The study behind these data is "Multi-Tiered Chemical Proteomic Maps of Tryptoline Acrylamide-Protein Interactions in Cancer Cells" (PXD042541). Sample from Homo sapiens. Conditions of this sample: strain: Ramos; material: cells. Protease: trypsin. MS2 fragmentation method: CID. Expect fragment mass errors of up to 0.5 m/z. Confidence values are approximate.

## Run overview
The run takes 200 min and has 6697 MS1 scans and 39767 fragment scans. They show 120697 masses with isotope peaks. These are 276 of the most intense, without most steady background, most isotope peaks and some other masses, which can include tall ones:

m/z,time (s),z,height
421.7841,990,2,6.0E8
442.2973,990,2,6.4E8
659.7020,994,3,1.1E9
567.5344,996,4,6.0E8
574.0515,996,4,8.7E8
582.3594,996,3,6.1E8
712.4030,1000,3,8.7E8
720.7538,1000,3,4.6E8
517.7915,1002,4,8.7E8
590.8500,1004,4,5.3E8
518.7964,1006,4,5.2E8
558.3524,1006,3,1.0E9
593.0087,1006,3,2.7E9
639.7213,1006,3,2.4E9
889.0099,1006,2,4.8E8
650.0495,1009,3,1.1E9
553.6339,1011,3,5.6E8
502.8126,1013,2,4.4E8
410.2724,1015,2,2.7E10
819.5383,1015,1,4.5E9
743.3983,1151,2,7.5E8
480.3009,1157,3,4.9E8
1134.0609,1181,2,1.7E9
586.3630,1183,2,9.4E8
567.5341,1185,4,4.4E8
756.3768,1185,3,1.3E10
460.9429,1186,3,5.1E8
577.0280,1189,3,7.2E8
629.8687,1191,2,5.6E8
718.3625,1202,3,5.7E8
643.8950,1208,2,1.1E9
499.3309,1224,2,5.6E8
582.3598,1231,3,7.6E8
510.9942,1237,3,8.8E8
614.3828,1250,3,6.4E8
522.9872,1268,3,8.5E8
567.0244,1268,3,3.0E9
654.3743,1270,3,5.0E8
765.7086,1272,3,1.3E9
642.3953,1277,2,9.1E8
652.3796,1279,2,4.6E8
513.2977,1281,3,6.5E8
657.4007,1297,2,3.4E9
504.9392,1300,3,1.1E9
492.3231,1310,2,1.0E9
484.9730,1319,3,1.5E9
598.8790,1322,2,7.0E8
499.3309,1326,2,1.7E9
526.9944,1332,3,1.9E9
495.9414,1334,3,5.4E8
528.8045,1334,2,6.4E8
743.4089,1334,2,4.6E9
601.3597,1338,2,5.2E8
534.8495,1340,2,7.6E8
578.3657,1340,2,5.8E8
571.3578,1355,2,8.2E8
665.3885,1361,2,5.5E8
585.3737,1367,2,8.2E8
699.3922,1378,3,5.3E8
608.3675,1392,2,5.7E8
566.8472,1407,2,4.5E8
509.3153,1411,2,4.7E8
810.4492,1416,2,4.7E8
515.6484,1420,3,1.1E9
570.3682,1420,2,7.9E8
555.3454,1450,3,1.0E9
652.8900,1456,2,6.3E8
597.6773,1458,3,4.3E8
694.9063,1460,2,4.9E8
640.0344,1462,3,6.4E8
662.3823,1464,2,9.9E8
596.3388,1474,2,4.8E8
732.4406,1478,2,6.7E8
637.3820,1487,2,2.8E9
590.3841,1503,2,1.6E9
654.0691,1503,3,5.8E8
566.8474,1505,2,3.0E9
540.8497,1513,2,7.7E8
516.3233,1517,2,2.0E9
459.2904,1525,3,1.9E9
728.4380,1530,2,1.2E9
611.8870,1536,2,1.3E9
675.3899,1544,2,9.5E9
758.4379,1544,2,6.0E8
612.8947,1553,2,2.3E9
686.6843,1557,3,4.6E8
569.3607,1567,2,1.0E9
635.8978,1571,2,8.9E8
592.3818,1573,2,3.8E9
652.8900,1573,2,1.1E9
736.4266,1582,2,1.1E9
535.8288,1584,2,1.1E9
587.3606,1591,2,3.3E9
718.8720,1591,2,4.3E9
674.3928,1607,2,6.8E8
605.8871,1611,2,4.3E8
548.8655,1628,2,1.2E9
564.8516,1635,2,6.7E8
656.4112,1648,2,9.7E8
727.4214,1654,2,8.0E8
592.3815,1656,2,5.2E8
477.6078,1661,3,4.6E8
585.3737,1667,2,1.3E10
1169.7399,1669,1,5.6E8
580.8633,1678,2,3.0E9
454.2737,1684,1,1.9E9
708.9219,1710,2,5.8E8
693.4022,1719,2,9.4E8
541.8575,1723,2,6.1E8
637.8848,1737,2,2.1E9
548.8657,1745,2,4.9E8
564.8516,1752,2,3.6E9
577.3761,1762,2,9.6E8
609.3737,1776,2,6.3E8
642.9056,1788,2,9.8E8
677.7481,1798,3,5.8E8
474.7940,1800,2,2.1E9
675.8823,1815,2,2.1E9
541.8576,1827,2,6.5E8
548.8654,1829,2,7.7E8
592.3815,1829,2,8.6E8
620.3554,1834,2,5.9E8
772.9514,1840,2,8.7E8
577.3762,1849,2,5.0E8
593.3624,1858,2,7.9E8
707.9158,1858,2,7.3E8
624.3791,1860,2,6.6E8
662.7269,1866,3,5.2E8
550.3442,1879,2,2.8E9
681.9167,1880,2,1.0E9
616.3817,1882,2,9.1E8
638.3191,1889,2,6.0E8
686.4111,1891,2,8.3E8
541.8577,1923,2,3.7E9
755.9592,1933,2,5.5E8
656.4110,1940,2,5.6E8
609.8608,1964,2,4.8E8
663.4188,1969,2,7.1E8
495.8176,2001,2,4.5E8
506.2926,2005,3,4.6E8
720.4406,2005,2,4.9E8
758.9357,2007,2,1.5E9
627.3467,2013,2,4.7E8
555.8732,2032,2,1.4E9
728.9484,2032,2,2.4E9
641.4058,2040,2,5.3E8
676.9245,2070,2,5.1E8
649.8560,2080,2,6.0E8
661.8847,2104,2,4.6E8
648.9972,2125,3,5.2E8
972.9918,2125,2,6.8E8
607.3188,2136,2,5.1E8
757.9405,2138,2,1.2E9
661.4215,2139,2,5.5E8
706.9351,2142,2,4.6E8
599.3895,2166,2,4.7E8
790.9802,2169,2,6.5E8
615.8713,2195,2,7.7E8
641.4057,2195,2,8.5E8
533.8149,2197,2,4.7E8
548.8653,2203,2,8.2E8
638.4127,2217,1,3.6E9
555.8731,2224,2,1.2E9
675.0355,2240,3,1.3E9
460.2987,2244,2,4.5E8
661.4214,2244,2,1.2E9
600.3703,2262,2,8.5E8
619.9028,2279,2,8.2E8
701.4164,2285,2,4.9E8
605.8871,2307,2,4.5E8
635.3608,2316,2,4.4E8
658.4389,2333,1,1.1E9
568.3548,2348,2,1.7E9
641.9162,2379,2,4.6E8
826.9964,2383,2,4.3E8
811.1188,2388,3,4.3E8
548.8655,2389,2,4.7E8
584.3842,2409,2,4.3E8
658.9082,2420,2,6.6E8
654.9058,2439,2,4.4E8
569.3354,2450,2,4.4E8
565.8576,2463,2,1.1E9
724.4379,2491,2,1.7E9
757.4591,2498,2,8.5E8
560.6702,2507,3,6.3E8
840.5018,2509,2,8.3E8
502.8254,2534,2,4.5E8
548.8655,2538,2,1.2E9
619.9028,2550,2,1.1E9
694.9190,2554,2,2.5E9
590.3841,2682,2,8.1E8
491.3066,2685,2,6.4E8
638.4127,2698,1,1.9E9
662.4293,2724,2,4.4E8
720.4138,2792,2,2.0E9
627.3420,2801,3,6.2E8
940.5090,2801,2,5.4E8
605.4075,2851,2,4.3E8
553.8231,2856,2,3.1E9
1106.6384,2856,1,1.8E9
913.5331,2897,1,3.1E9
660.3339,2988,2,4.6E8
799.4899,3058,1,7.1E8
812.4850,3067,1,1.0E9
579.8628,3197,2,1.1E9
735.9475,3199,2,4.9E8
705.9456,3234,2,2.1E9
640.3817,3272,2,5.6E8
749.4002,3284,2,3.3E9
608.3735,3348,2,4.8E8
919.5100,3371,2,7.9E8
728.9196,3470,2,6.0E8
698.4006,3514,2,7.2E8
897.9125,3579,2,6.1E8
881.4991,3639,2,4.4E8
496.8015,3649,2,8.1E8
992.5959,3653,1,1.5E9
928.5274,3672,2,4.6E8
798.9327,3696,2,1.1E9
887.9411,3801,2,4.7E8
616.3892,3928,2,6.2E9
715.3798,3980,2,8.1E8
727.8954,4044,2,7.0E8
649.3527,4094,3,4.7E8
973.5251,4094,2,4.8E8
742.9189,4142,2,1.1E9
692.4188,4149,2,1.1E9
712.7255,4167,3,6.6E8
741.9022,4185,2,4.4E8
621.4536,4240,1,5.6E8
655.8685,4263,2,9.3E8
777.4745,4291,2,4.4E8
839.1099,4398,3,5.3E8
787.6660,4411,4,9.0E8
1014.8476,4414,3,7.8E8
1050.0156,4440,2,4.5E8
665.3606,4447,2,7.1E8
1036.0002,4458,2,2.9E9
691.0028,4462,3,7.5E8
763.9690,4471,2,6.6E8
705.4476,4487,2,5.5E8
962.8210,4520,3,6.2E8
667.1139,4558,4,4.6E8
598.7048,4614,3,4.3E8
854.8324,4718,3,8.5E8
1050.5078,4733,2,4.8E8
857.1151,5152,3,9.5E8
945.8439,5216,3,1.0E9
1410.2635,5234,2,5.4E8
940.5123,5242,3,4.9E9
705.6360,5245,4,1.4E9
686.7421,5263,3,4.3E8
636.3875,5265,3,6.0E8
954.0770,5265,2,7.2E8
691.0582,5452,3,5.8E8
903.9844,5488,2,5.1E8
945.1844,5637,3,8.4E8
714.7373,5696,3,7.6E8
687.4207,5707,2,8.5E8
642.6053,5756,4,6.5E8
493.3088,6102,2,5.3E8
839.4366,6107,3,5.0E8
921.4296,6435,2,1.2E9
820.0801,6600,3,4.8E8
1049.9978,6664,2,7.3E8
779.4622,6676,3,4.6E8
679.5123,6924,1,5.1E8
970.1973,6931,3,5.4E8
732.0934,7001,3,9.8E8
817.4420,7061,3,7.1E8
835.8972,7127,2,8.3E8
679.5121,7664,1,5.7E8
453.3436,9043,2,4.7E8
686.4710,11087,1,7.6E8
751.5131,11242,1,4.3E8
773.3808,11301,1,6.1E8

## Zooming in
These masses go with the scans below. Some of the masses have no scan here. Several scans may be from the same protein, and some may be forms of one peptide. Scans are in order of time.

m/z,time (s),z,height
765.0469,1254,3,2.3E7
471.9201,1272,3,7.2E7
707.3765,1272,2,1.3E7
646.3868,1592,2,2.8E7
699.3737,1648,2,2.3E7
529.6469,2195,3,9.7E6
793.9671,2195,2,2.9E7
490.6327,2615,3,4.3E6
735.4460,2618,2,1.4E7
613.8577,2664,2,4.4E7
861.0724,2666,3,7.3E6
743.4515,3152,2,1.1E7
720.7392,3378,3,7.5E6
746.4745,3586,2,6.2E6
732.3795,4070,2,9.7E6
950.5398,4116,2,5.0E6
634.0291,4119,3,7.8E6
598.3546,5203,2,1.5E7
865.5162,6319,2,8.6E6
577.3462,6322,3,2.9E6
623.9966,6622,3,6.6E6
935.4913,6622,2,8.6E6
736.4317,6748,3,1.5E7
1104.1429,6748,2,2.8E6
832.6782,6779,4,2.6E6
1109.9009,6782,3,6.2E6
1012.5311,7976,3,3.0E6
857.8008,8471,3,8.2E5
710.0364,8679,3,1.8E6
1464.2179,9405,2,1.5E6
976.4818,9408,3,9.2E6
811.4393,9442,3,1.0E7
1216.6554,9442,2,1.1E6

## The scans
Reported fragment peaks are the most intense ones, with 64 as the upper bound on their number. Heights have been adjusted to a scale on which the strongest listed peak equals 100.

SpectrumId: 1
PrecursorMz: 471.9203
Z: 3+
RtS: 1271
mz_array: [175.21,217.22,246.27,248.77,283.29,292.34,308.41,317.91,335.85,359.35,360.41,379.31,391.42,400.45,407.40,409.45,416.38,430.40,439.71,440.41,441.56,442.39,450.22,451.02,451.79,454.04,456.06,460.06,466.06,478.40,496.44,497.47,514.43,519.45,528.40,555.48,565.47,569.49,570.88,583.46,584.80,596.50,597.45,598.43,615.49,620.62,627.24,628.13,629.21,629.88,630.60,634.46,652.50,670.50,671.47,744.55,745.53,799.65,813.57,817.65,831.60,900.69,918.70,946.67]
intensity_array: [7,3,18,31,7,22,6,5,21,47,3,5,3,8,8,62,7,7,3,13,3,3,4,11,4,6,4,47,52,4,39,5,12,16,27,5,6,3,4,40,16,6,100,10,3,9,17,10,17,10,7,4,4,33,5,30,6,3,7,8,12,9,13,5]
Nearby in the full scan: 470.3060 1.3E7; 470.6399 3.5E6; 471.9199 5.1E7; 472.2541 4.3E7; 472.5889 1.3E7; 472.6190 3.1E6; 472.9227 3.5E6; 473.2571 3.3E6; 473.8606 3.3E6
Annotated peaks:
mz,ion
175.21,y_1 +R
246.27,y_2 +A
359.35,y_3 +I
496.44,y_4 +H
248.77,y_4^2
583.46,y_5 +S
292.34,y_5^2
670.50,y_6 +S
335.85,y_6^2
817.65,y_7 +F
409.45,y_7^2
946.67,y_8 +E
597.45,b_2 +[+304.2071]-YE
744.55,b_3 +F
831.60,b_4 +S
416.38,b_4^2
918.70,b_5 +S
460.06,b_5^2
528.40,b_6^2 +H
584.80,b_7^2 +I
620.62,b_8^2 +A
565.47,y_5-18
652.50,y_6-18
813.57,b_4-18
407.40,b_4-18^2
451.02,b_5-18^2
519.45,b_6-18^2
440.41,a_1
569.49,a_2
466.06,prec-18^3
360.41,y_3 isotope
497.47,y_4 isotope
598.43,b_2 isotope
671.47,y_6 isotope
745.53,b_3 isotope
Suggested sequence: [+304.2071]-YEFSSHIAR (99%)

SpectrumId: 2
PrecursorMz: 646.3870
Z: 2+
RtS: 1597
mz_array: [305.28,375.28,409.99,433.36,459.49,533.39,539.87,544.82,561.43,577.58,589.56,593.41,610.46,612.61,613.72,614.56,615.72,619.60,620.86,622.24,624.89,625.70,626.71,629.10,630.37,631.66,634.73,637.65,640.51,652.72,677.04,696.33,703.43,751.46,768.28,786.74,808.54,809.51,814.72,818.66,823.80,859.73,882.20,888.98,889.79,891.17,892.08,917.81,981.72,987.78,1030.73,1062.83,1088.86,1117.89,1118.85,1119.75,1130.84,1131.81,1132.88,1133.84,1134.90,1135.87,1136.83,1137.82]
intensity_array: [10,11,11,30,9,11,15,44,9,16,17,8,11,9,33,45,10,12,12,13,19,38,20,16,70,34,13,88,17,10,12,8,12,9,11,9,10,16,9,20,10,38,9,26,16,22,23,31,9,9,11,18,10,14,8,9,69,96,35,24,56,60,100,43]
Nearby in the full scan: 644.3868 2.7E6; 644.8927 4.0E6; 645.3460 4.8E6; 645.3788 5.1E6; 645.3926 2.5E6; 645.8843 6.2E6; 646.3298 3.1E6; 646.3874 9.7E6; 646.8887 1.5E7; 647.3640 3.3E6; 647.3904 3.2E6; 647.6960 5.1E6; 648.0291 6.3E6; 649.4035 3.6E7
Annotated peaks:
mz,ion
375.28,y_3 +LSR
703.43,y_6 +TQV
859.73,y_8 +GV
433.36,b_1 +[+304.2071]-Q
589.56,b_3 +GV
818.66,b_5 +TQ
917.81,b_6 +V
1030.73,b_7 +L
1117.89,b_8 +S
561.43,a_3
637.65,prec-18^2
1118.85,b_8 isotope
Suggested sequence: [+304.2071]-QGVTQVLSR (90%)

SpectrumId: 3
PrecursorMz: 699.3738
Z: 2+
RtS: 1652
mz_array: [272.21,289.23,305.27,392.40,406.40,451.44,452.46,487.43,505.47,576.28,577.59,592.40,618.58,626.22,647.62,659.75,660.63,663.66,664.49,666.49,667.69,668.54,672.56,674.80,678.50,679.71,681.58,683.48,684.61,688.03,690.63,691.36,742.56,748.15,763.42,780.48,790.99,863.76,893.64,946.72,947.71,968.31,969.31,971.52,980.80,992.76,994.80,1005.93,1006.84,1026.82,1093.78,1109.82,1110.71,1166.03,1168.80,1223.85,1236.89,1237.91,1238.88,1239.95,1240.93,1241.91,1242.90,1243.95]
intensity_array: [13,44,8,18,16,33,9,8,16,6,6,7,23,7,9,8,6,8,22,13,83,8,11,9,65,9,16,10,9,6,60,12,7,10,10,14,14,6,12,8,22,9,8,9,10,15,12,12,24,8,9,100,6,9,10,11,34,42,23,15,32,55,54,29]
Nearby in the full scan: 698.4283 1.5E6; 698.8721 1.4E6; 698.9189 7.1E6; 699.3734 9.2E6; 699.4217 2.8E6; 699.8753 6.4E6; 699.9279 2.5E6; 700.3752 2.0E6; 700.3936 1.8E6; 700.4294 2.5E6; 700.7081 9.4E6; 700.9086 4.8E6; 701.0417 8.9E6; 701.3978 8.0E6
Annotated peaks:
mz,ion
289.23,y_2 +NR
592.40,y_5 +GMD
780.48,y_7 +ST
893.64,y_8 +L
992.76,y_9 +V
406.40,b_1 +[+304.2071]-T
505.47,b_2 +V
618.58,b_3 +L
863.76,b_6 +STG
994.80,b_7 +M
1109.82,b_8 +D
1223.85,b_9 +N
272.21,y_2-17
763.42,y_7-17
487.43,b_2-18
690.63,prec-18^2
1110.71,b_8 isotope
Suggested sequence: [+304.2071]-TVLSTGMDNR (99%)

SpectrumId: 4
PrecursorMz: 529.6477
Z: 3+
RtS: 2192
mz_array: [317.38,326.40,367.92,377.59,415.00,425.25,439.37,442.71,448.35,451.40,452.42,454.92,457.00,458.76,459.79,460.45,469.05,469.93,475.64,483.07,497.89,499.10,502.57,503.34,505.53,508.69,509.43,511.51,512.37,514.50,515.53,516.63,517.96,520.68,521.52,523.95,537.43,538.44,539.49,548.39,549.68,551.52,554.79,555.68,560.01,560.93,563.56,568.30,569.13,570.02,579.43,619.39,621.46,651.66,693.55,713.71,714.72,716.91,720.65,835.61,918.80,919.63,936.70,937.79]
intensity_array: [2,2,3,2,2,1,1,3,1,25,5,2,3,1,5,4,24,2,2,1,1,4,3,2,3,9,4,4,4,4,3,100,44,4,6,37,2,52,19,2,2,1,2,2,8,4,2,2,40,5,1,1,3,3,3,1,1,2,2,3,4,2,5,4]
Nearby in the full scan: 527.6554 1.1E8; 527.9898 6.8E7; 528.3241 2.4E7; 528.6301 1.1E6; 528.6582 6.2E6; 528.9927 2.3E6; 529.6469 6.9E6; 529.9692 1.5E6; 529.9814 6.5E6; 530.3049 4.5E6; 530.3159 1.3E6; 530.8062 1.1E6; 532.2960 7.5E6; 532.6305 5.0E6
Annotated peaks:
mz,ion
451.40,y_1 +K[+304.2071]
538.44,y_2 +S
505.53,b_2 +[+304.2071]-SI
835.61,b_5 +NTD
936.70,b_6 +T
469.05,b_6^2
569.13,b_8^2 +LS
516.63,b_7-18^2
523.95,prec-18^3
452.42,y_1 isotope
539.49,y_2 isotope
937.79,b_6 isotope
Suggested sequence: [+304.2071]-SINTDTLSK[+304.2071] (99%)

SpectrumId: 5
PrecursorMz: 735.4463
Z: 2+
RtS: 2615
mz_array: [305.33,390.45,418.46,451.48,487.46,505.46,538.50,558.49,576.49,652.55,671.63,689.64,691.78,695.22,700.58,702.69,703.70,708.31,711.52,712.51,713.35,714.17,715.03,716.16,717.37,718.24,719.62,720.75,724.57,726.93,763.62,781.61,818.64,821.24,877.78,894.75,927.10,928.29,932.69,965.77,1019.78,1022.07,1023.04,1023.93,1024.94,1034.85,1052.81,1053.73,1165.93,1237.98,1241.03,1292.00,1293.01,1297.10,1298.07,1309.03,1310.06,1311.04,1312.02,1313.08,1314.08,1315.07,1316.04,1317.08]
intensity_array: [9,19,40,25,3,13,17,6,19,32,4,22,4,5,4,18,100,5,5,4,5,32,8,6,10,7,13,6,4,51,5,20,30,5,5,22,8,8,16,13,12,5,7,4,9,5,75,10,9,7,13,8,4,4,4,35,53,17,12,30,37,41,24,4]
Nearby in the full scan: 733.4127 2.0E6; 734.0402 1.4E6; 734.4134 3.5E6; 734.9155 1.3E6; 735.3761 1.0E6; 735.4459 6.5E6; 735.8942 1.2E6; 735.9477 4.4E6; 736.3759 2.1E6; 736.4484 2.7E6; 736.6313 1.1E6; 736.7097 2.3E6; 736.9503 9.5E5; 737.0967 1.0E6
Annotated peaks:
mz,ion
451.48,y_1 +K[+304.2071]
538.50,y_2 +S
652.55,y_3 +N
781.61,y_4 +E
894.75,y_5 +L
965.77,y_6 +A
1052.81,y_7 +S
418.46,b_1 +[+304.2071]-I
505.46,b_2 +S
576.49,b_3 +A
689.64,b_4 +L
818.64,b_5 +E
932.69,b_6 +N
1019.78,b_7 +S
763.62,y_4-18
1034.85,y_7-18
487.46,b_2-18
558.49,b_3-18
671.63,b_4-18
390.45,a_1
726.93,prec-18^2
1053.73,y_7 isotope
Suggested sequence: [+304.2071]-ISALENSK[+304.2071] (99%)

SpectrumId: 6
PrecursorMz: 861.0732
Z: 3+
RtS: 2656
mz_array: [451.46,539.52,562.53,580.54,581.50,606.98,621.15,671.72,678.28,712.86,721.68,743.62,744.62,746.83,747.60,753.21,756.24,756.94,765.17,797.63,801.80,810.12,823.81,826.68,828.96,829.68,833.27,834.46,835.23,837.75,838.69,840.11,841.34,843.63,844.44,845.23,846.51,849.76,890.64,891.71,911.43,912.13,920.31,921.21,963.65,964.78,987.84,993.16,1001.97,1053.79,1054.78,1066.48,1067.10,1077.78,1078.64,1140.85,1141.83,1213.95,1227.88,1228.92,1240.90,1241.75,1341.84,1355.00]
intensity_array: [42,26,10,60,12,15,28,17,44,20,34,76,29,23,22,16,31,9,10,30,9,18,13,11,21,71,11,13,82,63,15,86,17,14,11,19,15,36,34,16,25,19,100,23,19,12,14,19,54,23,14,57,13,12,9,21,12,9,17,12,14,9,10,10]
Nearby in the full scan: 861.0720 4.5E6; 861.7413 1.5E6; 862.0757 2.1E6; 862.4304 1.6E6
Annotated peaks:
mz,ion
451.46,y_1 +K[+304.2071]
580.54,y_2 +E
743.62,y_3 +Y
890.64,y_4 +M[+15.9949]
1053.79,y_5 +Y
1140.85,y_6 +S
1227.88,y_7 +S
1341.84,y_8 +N
671.72,y_8^2
753.21,y_9^2 +Y
810.12,y_10^2 +N
963.65,b_5
1077.78,b_6 +N
539.52,b_6^2
621.15,b_7^2 +Y
678.28,b_8^2 +N
721.68,b_9^2 +S
765.17,b_10^2 +S
920.31,b_12^2 +YM[+15.9949]
562.53,y_2-18
756.24,b_10-18^2
837.75,b_11-18^2
846.51,b_11^2 or b_4-18
581.50,y_2 isotope
744.62,y_3 isotope
891.71,y_4 isotope
964.78,b_5 isotope
1054.78,y_5 isotope
1078.64,b_6 isotope
1141.83,y_6 isotope
1228.92,y_7 isotope
Suggested sequence: [+304.2071]-HC[+57.0215]FDVNYNSSYM[+15.9949]YEK[+304.2071] (99%)

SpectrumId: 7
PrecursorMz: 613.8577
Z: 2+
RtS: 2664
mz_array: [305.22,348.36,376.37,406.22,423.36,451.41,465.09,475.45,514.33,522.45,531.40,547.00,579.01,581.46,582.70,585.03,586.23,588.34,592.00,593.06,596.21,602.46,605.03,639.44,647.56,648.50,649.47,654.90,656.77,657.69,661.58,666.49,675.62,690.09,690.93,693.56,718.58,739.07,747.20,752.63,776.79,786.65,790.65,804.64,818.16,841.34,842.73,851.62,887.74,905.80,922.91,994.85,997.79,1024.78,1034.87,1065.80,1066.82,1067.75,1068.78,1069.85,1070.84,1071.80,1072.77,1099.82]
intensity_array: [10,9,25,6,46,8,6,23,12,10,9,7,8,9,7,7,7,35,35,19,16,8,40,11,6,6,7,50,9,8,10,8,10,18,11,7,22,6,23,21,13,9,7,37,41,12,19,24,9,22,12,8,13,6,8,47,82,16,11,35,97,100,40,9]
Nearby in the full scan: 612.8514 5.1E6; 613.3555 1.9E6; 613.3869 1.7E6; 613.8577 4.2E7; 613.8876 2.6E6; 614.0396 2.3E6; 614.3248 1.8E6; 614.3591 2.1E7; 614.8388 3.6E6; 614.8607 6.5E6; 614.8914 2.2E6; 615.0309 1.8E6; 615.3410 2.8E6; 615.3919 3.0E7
Annotated peaks:
mz,ion
423.36,y_3 +TFR
639.44,y_5 +SE
752.63,y_6 +L
851.62,y_7 +V
376.37,b_1 +[+304.2071]-A
475.45,b_2 +V
675.62,b_4 +LS
804.64,b_5 +E
905.80,b_6 +T
786.65,b_5-18
348.36,a_1
647.56,a_4
1024.78,a_7
605.03,prec-18^2
Suggested sequence: [+304.2071]-AVLSETFR (99%)

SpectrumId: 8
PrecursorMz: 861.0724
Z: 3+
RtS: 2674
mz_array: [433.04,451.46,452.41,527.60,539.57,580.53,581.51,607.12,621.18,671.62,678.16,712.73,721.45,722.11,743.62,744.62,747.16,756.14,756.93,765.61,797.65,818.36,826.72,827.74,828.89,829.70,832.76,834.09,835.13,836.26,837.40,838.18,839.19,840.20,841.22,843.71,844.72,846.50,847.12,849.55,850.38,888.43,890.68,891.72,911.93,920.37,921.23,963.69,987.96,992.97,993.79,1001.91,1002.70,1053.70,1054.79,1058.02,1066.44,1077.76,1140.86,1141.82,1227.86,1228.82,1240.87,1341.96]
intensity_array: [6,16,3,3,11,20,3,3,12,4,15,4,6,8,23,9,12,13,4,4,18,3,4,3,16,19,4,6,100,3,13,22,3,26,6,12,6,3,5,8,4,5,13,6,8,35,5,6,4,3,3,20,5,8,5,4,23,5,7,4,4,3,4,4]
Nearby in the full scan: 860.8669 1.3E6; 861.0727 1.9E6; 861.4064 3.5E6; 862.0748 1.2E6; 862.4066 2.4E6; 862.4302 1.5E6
The same precursor as scan 6 and at about the same time. The peaks in common include scan 6's b_12^2, y_1, y_2, y_3, y_4, y_5, y_7 and y_8^2.
Annotated peaks:
mz,ion
451.46,y_1 +K[+304.2071]
580.53,y_2 +E
743.62,y_3 +Y
890.68,y_4 +M[+15.9949]
1053.70,y_5 +Y
1227.86,y_7 +SS
671.62,y_8^2 +N
963.69,b_5
1077.76,b_6 +N
539.57,b_6^2
621.18,b_7^2 +Y
678.16,b_8^2 +N
920.37,b_12^2
1001.91,b_13^2 +Y
1066.44,b_14^2 +E
756.14,b_10-18^2
452.41,y_1 isotope
581.51,y_2 isotope
744.62,y_3 isotope
891.72,y_4 isotope
1054.79,y_5 isotope
1228.82,y_7 isotope
Suggested sequence: [+304.2071]-HC[+57.0215]FDVNYNSSYM[+15.9949]YEK[+304.2071] (99%)

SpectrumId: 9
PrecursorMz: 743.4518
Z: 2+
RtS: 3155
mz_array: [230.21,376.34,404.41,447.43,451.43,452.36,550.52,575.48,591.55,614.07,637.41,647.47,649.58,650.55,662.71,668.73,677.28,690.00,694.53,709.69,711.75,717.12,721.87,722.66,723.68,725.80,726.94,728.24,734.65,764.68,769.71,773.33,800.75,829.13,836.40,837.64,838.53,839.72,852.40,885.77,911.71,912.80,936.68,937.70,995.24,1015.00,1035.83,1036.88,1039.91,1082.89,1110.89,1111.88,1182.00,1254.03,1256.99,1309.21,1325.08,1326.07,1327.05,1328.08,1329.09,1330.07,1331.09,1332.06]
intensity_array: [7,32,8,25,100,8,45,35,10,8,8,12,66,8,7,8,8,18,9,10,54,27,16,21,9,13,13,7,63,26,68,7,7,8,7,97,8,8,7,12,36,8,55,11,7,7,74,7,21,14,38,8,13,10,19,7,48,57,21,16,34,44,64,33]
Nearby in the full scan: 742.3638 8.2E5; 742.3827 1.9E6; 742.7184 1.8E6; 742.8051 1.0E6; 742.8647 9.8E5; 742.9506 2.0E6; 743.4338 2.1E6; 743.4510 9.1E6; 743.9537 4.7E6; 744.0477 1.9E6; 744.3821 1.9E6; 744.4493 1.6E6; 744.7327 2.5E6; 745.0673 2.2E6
Annotated peaks:
mz,ion
451.43,y_1 +K[+304.2071]
550.52,y_2 +V
649.58,y_3 +V
764.68,y_4 +D
911.71,y_5 +F
1039.91,y_6 +Q
1110.89,y_7 +A
376.34,b_1 +[+304.2071]-A
447.43,b_2 +A
575.48,b_3 +Q
722.66,b_4 +F
837.64,b_5 +D
936.68,b_6 +V
1035.83,b_7 +V
694.53,a_4
734.65,prec-18^2
452.36,y_1 isotope
650.55,y_3 isotope
723.68,b_4 isotope
838.53,b_5 isotope
912.80,y_5 isotope
937.70,b_6 isotope
1036.88,b_7 isotope
1111.88,y_7 isotope
Suggested sequence: [+304.2071]-AAQFDVVK[+304.2071] (99%)

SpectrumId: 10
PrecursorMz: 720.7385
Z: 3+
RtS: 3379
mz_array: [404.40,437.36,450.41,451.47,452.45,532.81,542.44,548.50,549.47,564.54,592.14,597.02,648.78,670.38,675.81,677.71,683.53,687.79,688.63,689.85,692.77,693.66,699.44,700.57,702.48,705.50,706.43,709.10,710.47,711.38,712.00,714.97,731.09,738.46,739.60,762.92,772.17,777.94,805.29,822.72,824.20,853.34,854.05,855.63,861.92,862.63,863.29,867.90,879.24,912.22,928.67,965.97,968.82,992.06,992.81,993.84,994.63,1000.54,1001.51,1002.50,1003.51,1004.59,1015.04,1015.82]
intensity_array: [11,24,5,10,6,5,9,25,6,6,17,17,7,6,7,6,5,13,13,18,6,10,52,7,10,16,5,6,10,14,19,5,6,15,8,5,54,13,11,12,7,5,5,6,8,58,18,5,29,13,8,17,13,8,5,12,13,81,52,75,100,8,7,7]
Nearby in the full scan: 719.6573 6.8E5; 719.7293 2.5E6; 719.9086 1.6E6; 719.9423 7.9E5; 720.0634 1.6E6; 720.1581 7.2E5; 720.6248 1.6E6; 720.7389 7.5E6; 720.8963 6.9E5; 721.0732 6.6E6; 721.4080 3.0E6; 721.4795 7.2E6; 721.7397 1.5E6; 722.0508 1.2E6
Annotated peaks:
mz,ion
437.36,y_3 +VYR
822.72,y_11^2
879.24,y_12^2 +I
404.40,b_1 +[+304.2071]-V
597.02,b_5^2
689.85,b_7^2 +GE
805.29,b_9^2 +VM
862.63,b_10^2 +D
912.22,b_11^2 +V
993.84,b_12^2 +Y
Suggested sequence: [+304.2071]-VINK[+304.2071]EGEVMDVYR (99%)

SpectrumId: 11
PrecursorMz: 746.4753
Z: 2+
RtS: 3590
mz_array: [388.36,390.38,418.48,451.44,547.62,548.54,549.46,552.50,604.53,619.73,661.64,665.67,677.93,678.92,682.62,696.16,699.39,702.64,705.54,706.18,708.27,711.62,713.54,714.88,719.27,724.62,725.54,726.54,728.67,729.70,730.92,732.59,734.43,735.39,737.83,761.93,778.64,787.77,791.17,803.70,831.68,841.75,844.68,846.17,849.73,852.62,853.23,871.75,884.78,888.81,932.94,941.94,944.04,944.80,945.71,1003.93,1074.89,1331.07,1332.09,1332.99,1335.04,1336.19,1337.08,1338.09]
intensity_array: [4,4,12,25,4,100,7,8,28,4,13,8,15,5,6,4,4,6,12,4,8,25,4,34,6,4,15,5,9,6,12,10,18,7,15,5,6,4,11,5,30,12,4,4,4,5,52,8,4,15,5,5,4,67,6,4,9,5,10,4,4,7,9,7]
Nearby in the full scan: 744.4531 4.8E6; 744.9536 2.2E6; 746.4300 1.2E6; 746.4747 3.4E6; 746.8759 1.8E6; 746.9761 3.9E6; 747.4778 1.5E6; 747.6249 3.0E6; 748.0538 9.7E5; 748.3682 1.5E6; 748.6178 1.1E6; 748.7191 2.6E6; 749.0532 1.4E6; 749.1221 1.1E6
Annotated peaks:
mz,ion
451.44,y_1 +K[+304.2071]
548.54,y_2 +P
661.64,y_3 +I
888.81,y_5 +QV
1074.89,y_7 +AD
418.48,b_1 +[+304.2071]-I
604.53,b_3 +AD
732.59,b_4 +Q
831.68,b_5 +V
944.80,b_6 +I
871.75,y_5-17
390.38,a_1
803.70,a_5
737.83,prec-18^2
549.46,y_2 isotope
945.71,b_6 isotope
Suggested sequence: [+304.2071]-IADQVIPK[+304.2071] (99%)

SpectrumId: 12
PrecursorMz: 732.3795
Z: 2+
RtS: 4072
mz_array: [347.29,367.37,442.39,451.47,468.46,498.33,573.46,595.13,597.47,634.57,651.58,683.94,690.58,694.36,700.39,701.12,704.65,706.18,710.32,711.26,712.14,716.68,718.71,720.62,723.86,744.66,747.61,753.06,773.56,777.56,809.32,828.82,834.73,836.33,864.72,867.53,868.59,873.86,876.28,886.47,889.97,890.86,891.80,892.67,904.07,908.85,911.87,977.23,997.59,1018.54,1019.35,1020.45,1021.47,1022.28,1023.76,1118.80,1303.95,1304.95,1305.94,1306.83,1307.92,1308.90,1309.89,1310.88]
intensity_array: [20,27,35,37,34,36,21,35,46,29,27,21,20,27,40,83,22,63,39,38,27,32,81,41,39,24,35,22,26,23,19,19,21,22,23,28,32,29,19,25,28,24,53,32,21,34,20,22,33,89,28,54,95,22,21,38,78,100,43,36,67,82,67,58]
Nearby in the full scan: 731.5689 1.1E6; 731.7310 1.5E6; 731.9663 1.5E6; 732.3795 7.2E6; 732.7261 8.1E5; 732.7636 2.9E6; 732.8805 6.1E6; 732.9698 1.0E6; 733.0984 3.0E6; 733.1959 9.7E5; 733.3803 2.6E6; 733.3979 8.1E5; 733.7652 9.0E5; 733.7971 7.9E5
Annotated peaks:
mz,ion
347.29,y_3 +ATR
573.46,y_5 +PE
720.62,y_6 +F
867.53,y_7 +F
468.46,b_1 +[+304.2071]-Y
597.47,b_2 +E
744.66,b_3 +F
891.80,b_4 +F
716.68,a_3
723.86,prec-18^2
892.67,b_4 isotope
Suggested sequence: [+304.2071]-YEFFPEATR (90%)

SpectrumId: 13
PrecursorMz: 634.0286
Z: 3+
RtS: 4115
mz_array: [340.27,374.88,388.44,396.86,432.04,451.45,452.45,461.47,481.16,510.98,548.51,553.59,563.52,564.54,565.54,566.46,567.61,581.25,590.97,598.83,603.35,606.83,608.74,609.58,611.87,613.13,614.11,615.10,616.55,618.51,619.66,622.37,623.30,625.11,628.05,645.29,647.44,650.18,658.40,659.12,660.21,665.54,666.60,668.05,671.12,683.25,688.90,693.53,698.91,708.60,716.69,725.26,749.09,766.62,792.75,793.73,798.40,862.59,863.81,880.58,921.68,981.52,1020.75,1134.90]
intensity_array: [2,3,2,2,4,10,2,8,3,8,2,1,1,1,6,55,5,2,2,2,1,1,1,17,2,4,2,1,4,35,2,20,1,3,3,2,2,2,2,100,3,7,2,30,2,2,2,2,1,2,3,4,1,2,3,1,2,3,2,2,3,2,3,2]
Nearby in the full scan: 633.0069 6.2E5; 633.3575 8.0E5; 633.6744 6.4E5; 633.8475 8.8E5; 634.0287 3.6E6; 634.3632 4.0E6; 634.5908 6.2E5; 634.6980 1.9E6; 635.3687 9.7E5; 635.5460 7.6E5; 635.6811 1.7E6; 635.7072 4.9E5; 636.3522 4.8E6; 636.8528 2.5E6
Annotated peaks:
mz,ion
451.45,y_1 +K[+304.2071]
566.46,y_2 +D
665.54,y_3 +V
766.62,y_4 +T
693.53,b_4
921.68,b_6 +VE
461.47,b_6^2
1020.75,b_7 +V
510.98,b_7^2
618.51,b_9^2 +NT
668.05,b_10^2 +V
862.59,y_5-18
609.58,b_9-18^2
659.12,b_10-18^2
716.69,b_11-18^2
452.45,y_1 isotope
567.61,y_2 isotope
666.60,y_3 isotope
Suggested sequence: [+304.2071]-SIGMVEVNTVDK[+304.2071] (99%)

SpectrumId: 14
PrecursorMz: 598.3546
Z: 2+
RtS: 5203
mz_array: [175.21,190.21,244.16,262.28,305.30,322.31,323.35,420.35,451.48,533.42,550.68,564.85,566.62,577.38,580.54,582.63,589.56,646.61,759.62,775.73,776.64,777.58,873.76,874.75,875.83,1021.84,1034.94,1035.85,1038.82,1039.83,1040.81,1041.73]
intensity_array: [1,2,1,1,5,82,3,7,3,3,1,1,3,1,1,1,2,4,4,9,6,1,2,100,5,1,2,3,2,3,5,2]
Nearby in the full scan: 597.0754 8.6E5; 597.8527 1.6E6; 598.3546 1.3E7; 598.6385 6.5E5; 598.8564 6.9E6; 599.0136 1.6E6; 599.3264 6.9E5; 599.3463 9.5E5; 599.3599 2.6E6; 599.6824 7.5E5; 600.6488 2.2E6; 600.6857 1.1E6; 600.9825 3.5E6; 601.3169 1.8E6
Annotated peaks:
mz,ion
175.21,y_1 +R
322.31,y_2 +F
420.35,b_1 +[+304.2071]-D
646.61,b_3 +LI
759.62,b_4 +I
874.75,b_5 +D
305.30,y_2-17
875.83,b_5 isotope
Suggested sequence: [+304.2071]-DLIIDFR (99%)

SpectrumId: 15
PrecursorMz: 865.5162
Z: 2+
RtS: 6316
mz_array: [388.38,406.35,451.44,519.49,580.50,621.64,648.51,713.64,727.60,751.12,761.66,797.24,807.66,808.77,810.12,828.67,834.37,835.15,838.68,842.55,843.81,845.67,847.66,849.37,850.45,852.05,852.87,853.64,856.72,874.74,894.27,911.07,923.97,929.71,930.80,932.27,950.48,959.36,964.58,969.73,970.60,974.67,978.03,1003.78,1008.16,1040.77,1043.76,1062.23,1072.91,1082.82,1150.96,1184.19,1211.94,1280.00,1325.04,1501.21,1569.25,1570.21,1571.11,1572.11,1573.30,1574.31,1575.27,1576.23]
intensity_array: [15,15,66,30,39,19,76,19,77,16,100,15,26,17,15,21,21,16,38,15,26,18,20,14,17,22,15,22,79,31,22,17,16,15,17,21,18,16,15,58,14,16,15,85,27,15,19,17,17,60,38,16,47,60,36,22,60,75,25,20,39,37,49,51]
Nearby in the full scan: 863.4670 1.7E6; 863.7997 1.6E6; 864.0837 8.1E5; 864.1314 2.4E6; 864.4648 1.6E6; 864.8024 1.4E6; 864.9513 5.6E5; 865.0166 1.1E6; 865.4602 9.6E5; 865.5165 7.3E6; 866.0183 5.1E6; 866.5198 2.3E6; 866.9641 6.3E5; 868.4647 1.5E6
Annotated peaks:
mz,ion
451.44,y_1 +K[+304.2071]
580.50,y_2 +E
727.60,y_3 +F
969.73,y_5 +IE
1082.82,y_6 +L
1211.94,y_7 +E
1325.04,y_8 +I
406.35,b_1 +[+304.2071]-T
519.49,b_2 +I
648.51,b_3 +E
761.66,b_4 +L
874.74,b_5 +I
1003.78,b_6 +E
1150.96,b_7 +F
1280.00,b_8 +E
970.60,y_5 isotope
Suggested sequence: [+304.2071]-TIELIEFEK[+304.2071] (99%)

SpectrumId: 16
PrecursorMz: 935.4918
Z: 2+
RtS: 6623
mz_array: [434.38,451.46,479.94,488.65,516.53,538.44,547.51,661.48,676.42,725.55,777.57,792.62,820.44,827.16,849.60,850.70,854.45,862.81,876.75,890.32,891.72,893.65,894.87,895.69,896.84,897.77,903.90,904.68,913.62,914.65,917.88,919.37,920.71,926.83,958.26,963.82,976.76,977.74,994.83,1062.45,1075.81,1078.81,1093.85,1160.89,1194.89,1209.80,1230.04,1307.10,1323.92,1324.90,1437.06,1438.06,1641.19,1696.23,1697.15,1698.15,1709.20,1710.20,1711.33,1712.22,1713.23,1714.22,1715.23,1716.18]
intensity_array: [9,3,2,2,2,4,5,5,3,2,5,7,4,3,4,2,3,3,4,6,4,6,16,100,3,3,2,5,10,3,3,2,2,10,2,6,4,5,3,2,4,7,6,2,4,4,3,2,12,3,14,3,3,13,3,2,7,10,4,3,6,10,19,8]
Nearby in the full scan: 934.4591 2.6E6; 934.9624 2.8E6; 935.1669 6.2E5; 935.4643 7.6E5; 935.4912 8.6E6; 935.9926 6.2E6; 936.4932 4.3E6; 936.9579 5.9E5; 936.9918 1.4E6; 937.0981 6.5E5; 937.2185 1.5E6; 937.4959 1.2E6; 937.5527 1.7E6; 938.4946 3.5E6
Annotated peaks:
mz,ion
516.53,y_4
676.42,y_5 +C[+57.0215]
777.57,y_6 +T
1078.81,y_9 +TTV
1209.80,y_10 +M
1323.92,y_11 +N
1437.06,y_12 +I
434.38,b_1 +[+304.2071]-E
547.51,b_2 +I
661.48,b_3 +N
792.62,b_4 +M
893.65,b_5 +T
994.83,b_6 +T
1093.85,b_7 +V
1194.89,b_8 +T
1696.23,b_12
976.76,b_6-18
1075.81,b_7-18
926.83,prec-18^2
1324.90,y_11 isotope
1438.06,y_12 isotope
1697.15,b_12 isotope
Suggested sequence: [+304.2071]-EINMTTVTC[+57.0215]LLDR (99%)

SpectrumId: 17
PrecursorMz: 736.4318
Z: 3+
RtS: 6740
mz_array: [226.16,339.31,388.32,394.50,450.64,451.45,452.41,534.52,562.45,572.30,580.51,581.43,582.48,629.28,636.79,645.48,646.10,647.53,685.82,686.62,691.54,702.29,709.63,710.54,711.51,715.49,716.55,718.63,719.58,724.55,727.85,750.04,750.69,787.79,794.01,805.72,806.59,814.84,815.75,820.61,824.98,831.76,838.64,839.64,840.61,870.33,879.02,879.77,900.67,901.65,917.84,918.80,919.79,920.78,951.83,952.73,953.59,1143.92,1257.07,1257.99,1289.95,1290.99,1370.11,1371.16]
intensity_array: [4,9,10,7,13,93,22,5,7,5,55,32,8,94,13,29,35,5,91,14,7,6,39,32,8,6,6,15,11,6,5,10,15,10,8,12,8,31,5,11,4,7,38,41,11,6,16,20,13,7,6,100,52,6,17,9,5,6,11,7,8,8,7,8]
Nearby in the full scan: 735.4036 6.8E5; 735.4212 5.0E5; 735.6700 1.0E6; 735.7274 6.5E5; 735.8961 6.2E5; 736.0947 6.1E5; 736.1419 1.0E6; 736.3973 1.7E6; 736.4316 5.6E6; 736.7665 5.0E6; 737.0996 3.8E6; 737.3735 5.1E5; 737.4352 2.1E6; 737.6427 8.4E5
Annotated peaks:
mz,ion
451.45,y_1 +K[+304.2071]
580.51,y_2 +E
709.63,y_3 +E
838.64,y_4 +E
951.83,y_5 +I
1289.95,y_8 +PQI
645.48,y_8^2
702.29,y_9^2 +L
534.52,b_2 +[+304.2071]-TQ
647.53,b_3 +L
718.63,b_4 +A
918.80,b_6 +SL
1143.92,b_8 +PQ
1257.07,b_9 +I
629.28,b_9^2
1370.11,b_10 +I
685.82,b_10^2
750.04,b_11^2 +E
814.84,b_12^2 +E
879.02,b_13^2 +E
562.45,y_2-18
691.54,y_3-18
820.61,y_4-18
636.79,y_8-18^2
900.67,b_6-18
870.33,b_13-18^2
805.72,b_5 or b_12-18^2
452.41,y_1 isotope
901.65,b_6-18 isotope
919.79,b_6 isotope
952.73,y_5 isotope
1257.99,b_9 isotope
1371.16,b_10 isotope
Suggested sequence: [+304.2071]-TQLASLPQIIEEEK[+304.2071] (99%)

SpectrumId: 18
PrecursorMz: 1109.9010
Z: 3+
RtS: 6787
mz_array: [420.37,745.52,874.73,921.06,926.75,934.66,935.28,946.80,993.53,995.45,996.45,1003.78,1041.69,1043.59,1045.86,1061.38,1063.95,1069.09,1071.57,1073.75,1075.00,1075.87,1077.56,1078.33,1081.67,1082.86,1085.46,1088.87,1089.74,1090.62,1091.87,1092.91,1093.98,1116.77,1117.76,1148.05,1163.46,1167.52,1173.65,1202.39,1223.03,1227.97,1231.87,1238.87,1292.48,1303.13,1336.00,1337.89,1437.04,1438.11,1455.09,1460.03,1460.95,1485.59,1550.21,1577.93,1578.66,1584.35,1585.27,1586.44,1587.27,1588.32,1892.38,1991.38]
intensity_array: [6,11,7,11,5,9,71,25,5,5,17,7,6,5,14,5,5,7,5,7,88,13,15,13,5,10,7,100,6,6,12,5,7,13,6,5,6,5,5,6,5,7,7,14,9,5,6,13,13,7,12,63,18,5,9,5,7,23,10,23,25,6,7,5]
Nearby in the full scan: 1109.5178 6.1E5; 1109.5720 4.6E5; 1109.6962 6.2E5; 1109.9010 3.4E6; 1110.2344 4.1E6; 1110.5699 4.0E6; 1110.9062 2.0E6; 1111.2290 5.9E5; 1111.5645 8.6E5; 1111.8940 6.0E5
Annotated peaks:
mz,ion
745.52,y_6
874.73,y_7 +E
1003.78,y_8 +E
1116.77,y_9 +I
1231.87,y_10 +D
1460.03,y_12 +PM
1892.38,y_13 +K[+304.2071]
946.80,y_13^2
1991.38,y_14 +V
996.45,y_14^2
1045.86,y_15^2 +V
1455.09,y_22^2
420.37,b_1 +[+304.2071]-D
1238.87,b_8
1337.89,b_9 +V
1437.04,b_10 +V
935.28,b_11^2 +K[+304.2071]
1163.46,b_15^2
1227.97,b_16^2 +E
1292.48,b_17^2 +E
1336.00,b_18^2 +S
1485.59,b_20^2 +IW
1091.87,b_7-18
1092.91,b_7-18 isotope
1117.76,y_9 isotope
1438.11,b_10 isotope
1460.95,y_12 isotope
Suggested sequence: [+304.2071]-DNSTC[+57.0215]NIEVVK[+304.2071]PMDIEESIWSPR (99%)

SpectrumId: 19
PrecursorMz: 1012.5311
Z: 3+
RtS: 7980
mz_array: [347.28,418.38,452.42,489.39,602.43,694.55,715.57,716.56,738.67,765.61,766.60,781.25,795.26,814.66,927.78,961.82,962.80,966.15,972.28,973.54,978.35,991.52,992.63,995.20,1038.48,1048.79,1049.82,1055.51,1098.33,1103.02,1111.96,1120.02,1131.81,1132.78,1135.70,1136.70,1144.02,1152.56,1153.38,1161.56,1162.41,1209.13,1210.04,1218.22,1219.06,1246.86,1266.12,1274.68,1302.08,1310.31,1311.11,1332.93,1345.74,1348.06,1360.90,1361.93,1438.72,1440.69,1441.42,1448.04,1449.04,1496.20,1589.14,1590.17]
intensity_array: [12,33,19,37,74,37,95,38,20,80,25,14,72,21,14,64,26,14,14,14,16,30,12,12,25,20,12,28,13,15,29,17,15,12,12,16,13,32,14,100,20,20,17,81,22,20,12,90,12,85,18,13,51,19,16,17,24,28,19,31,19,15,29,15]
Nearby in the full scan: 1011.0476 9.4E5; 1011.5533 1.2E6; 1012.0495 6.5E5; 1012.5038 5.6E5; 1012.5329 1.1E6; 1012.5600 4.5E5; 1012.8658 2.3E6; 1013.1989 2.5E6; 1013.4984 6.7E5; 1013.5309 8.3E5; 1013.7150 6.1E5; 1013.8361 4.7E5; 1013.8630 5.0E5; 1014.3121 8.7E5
Annotated peaks:
mz,ion
347.28,y_3 +GDR
418.38,y_4 +A
489.39,y_5 +A
602.43,y_6 +L
715.57,y_7 +I
814.66,y_8 +V
927.78,y_9 +L
1131.81,y_11 +GM[+15.9949]
1246.86,y_12 +D
1360.90,y_13 +N
781.25,y_15^2 +LS
966.15,y_18^2 +NQQ
1038.48,y_20^2 +SG
452.42,b_1 +[+304.2071]-F
694.55,b_3 +LE
765.61,b_4 +A
961.82,b_6 +PV
1048.79,b_7 +S
738.67,b_11^2
1589.14,b_12 +L
795.26,b_12^2
1111.96,b_18^2
1161.56,b_19^2 +V
716.56,y_7 isotope
766.60,b_4 isotope
962.80,b_6 isotope
1049.82,b_7 isotope
1132.78,y_11 isotope
1361.93,y_13 isotope
1590.17,b_12 isotope
Suggested sequence: [+304.2071]-FLEAPVSGNQQLSNDGM[+15.9949]LVILAAGDR (99%)

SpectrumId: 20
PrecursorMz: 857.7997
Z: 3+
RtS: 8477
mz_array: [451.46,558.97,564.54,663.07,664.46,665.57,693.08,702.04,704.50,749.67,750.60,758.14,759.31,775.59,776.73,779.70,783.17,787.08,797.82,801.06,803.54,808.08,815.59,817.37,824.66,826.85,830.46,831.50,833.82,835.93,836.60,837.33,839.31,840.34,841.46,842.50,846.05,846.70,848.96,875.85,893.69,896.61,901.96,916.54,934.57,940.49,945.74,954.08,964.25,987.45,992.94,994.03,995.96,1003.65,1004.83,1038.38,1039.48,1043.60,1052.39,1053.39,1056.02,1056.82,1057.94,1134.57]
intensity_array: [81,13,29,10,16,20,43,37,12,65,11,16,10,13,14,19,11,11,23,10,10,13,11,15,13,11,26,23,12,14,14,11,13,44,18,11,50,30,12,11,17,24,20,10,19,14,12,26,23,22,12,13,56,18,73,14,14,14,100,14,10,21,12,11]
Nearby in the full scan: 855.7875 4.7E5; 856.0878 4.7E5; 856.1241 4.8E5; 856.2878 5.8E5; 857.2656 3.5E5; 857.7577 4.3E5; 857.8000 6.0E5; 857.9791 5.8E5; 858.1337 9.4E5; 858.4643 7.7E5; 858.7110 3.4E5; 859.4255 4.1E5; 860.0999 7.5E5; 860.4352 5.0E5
Annotated peaks:
mz,ion
451.46,y_1 +K[+304.2071]
564.54,y_2 +I
665.57,y_3 +T
779.70,y_4 +N
893.69,y_5 +N
1056.82,y_6 +Y
693.08,y_9^2 +NTL
664.46,b_3 +[+304.2071]-DED
1003.65,b_6 +PLE
702.04,b_10^2
840.34,b_12^2 +LY
954.08,b_14^2 +NN
1004.83,b_15^2 +T
749.67,b_11-18^2
1052.39,b_16-18^2
1057.94,y_6 isotope
Suggested sequence: [+304.2071]-DEDPLELANTLYNNTIK[+304.2071] (99%)

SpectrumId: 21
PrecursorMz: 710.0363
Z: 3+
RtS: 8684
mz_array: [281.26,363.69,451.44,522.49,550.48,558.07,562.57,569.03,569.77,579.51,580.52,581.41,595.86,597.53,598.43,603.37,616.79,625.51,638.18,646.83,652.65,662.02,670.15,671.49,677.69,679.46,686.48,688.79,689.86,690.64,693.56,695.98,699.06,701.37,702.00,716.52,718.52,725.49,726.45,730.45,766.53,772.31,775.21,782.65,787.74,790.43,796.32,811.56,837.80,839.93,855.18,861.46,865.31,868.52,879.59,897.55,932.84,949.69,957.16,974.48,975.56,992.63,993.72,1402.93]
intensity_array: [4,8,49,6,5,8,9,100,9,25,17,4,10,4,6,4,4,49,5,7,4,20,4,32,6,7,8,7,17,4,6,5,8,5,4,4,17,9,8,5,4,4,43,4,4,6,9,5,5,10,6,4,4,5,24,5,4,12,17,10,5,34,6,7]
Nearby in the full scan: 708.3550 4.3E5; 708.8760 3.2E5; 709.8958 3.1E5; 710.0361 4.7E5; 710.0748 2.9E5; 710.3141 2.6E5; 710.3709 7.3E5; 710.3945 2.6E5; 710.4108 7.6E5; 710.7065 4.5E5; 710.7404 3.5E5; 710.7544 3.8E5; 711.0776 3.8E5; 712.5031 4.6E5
Annotated peaks:
mz,ion
451.44,y_1 +K[+304.2071]
579.51,y_2 +Q
569.03,y_7^2
625.51,y_8^2 +L
689.86,y_9^2 +E
725.49,y_10^2 +A
550.48,b_4
679.46,b_5 +E
879.59,b_7 +AE
992.63,b_8 +L
1402.93,b_12
702.00,b_12^2
775.21,b_13^2 +F
562.57,y_2-17
861.46,b_7-18
974.48,b_8-18
766.53,b_13-18^2
975.56,b_8-18 isotope
993.72,b_8 isotope
Suggested sequence: SFWEEAELPAELFQK[+304.2071] (99%)

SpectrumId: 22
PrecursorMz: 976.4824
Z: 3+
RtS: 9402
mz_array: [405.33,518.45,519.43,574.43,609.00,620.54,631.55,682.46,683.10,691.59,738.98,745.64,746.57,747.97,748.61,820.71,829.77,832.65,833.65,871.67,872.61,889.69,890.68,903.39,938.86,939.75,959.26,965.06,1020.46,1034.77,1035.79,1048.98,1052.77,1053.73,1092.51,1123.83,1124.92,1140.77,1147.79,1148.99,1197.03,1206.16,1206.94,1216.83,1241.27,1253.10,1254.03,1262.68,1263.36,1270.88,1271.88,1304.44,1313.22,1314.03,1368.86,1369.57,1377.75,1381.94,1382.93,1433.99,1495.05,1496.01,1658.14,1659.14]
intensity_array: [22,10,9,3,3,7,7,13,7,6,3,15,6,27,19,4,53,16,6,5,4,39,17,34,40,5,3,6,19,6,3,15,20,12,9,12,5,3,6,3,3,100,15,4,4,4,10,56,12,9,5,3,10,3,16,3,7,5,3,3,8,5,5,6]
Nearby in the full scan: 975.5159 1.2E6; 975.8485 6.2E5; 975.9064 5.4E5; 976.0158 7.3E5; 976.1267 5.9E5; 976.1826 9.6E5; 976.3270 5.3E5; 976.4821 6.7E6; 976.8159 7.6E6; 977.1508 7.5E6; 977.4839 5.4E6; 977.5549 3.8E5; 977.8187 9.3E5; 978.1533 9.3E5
Annotated peaks:
mz,ion
405.33,y_3 +TER
518.45,y_4 +L
631.55,y_5 +L
745.64,y_6 +N
832.65,y_7 +S
1052.77,y_9 +YG
1123.83,y_10 +A
1270.88,y_11 +F
1433.99,y_12 +Y
620.54,b_3 +[+304.2071]-DVT
1147.79,b_8
1381.94,b_10 +SF
1495.05,b_11 +L
747.97,b_11^2
1658.14,b_12 +Y
829.77,b_12^2
903.39,b_13^2 +F
938.86,b_14^2 +A
1048.98,b_16^2 +YG
1034.77,y_9-18
1216.83,b_9-18
820.71,b_12-18^2
889.69,y_8 or b_6
1020.46,y_17^2 or b_15^2
746.57,y_6 isotope
833.65,y_7 isotope
1053.73,y_9 isotope
1124.92,y_10 isotope
1148.99,b_8 isotope
1271.88,y_11 isotope
1382.93,b_10 isotope
1496.01,b_11 isotope
1659.14,b_12 isotope
Suggested sequence: [+304.2071]-DVTGPDEESFLYFAYGSNLLTER (99%)

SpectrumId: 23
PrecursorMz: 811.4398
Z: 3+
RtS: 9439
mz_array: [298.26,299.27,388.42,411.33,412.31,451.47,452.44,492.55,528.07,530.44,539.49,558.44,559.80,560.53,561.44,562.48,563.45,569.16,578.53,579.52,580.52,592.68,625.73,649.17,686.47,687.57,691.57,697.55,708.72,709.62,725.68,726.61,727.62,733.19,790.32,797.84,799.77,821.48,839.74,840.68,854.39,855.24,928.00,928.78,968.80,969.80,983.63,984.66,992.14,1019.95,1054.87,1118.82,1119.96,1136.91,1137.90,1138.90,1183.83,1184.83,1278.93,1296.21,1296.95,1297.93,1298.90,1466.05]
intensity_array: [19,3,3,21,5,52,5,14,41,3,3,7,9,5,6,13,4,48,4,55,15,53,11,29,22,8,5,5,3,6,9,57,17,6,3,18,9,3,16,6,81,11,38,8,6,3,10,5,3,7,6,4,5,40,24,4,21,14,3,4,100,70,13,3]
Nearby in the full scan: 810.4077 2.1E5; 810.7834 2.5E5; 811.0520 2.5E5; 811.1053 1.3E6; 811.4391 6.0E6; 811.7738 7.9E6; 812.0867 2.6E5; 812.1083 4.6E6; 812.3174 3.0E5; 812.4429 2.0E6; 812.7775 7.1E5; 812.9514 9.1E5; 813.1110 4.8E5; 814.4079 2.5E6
Against scan 21, the neutral mass is about 304.21 Da heavier. Recurring here: that scan's y_1, y_2, y_7^2 and y_8^2. Moved by the same mass: scan 21's b_5 to 983.63, b_7 to 1183.83, b_8 to 1296.95.
Annotated peaks:
mz,ion
451.47,y_1 +K[+304.2071]
579.52,y_2 +Q
726.61,y_3 +F
839.74,y_4 +L
968.80,y_5 +E
1136.91,y_7 +PA
569.16,y_7^2
625.73,y_8^2 +L
790.32,y_11^2 +EAE
539.49,b_2 +[+304.2071]-SF
983.63,b_5 +WEE
492.55,b_5^2
1054.87,b_6 +A
528.07,b_6^2
1183.83,b_7 +E
592.68,b_7^2
1296.95,b_8 +L
649.17,b_8^2
733.19,b_10^2 +PA
797.84,b_11^2 +E
561.44,y_2-18
562.48,y_2-17
709.62,y_3-17
1118.82,y_7-18
725.68,y_10^2 or b_3
854.39,b_12^2 or y_12^2
452.44,y_1 isotope
563.45,y_2-17 isotope
580.52,y_2 isotope
727.62,y_3 isotope
840.68,y_4 isotope
969.80,y_5 isotope
984.66,b_5 isotope
1137.90,y_7 isotope
1184.83,b_7 isotope
1297.93,b_8 isotope
Suggested sequence: [+304.2071]-SFWEEAELPAELFQK[+304.2071] (99%)

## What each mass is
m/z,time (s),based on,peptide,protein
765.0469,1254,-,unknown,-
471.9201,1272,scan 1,[+304.2071]-YEFSSHIAR,IKZF3
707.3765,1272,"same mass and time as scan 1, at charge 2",[+304.2071]-YEFSSHIAR,IKZF3
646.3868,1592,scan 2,[+304.2071]-QGVTQVLSR,POLR3B
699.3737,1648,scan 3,[+304.2071]-TVLSTGMDNR,DNA2
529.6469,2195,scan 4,[+304.2071]-SINTDTLSK[+304.2071],NEDD1
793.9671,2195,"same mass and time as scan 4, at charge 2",[+304.2071]-SINTDTLSK[+304.2071],NEDD1
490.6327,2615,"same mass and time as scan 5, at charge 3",[+304.2071]-ISALENSK[+304.2071],TLK2
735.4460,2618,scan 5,[+304.2071]-ISALENSK[+304.2071],TLK2
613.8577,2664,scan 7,[+304.2071]-AVLSETFR,DNA2
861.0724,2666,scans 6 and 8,[+304.2071]-HC[+57.0215]FDVNYNSSYM[+15.9949]YEK[+304.2071],IKZF3
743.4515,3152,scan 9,[+304.2071]-AAQFDVVK[+304.2071],POLR3B
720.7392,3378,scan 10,[+304.2071]-VINK[+304.2071]EGEVMDVYR,IKZF3
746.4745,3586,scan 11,[+304.2071]-IADQVIPK[+304.2071],POLR3B
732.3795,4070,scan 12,[+304.2071]-YEFFPEATR,FBXO38
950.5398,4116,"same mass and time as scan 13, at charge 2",[+304.2071]-SIGMVEVNTVDK[+304.2071],DNA2
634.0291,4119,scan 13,[+304.2071]-SIGMVEVNTVDK[+304.2071],DNA2
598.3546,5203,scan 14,[+304.2071]-DLIIDFR,DNA2
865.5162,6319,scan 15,[+304.2071]-TIELIEFEK[+304.2071],POLR3B
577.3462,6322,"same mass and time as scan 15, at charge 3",[+304.2071]-TIELIEFEK[+304.2071],POLR3B
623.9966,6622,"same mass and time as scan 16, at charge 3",[+304.2071]-EINMTTVTC[+57.0215]LLDR,DNA2
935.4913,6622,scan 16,[+304.2071]-EINMTTVTC[+57.0215]LLDR,DNA2
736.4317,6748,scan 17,[+304.2071]-TQLASLPQIIEEEK[+304.2071],DNA2
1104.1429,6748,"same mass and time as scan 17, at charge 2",[+304.2071]-TQLASLPQIIEEEK[+304.2071],DNA2
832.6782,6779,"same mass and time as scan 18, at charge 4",[+304.2071]-DNSTC[+57.0215]NIEVVK[+304.2071]PMDIEESIWSPR,DNA2
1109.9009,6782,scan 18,[+304.2071]-DNSTC[+57.0215]NIEVVK[+304.2071]PMDIEESIWSPR,DNA2
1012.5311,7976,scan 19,[+304.2071]-FLEAPVSGNQQLSNDGM[+15.9949]LVILAAGDR,GLYR1
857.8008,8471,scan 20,[+304.2071]-DEDPLELANTLYNNTIK[+304.2071],TATDN1
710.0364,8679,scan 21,SFWEEAELPAELFQK[+304.2071],DNA2
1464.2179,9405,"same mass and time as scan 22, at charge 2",[+304.2071]-DVTGPDEESFLYFAYGSNLLTER,GGCT
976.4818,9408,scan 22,[+304.2071]-DVTGPDEESFLYFAYGSNLLTER,GGCT
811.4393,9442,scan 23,[+304.2071]-SFWEEAELPAELFQK[+304.2071],DNA2
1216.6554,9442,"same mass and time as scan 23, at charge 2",[+304.2071]-SFWEEAELPAELFQK[+304.2071],DNA2

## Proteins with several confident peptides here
- Scans 1, 6, 8 and 10: 3 peptides of Zinc finger protein Aiolos (IKZF3, Q9UKT9). These scans cover residues 280-294, 441-453 and 493-501 of its 509 residues.
- Scans 2, 9, 11 and 15: 4 peptides of DNA-directed RNA polymerase III subunit RPC2 (POLR3B, Q9NW08). These scans cover residues 387-394, 397-404, 434-442 and 724-732 of its 1133 residues.
- Scans 3, 7, 13, 14, 16, 17, 18, 21 and 23: 8 peptides of DNA replication ATP-dependent helicase/nuclease DNA2 (DNA2, P51530). These scans cover residues 14-28, 37-46, 140-147, 247-269, 378-391, 537-549, 593-599 and 957-968 of its 1060 residues.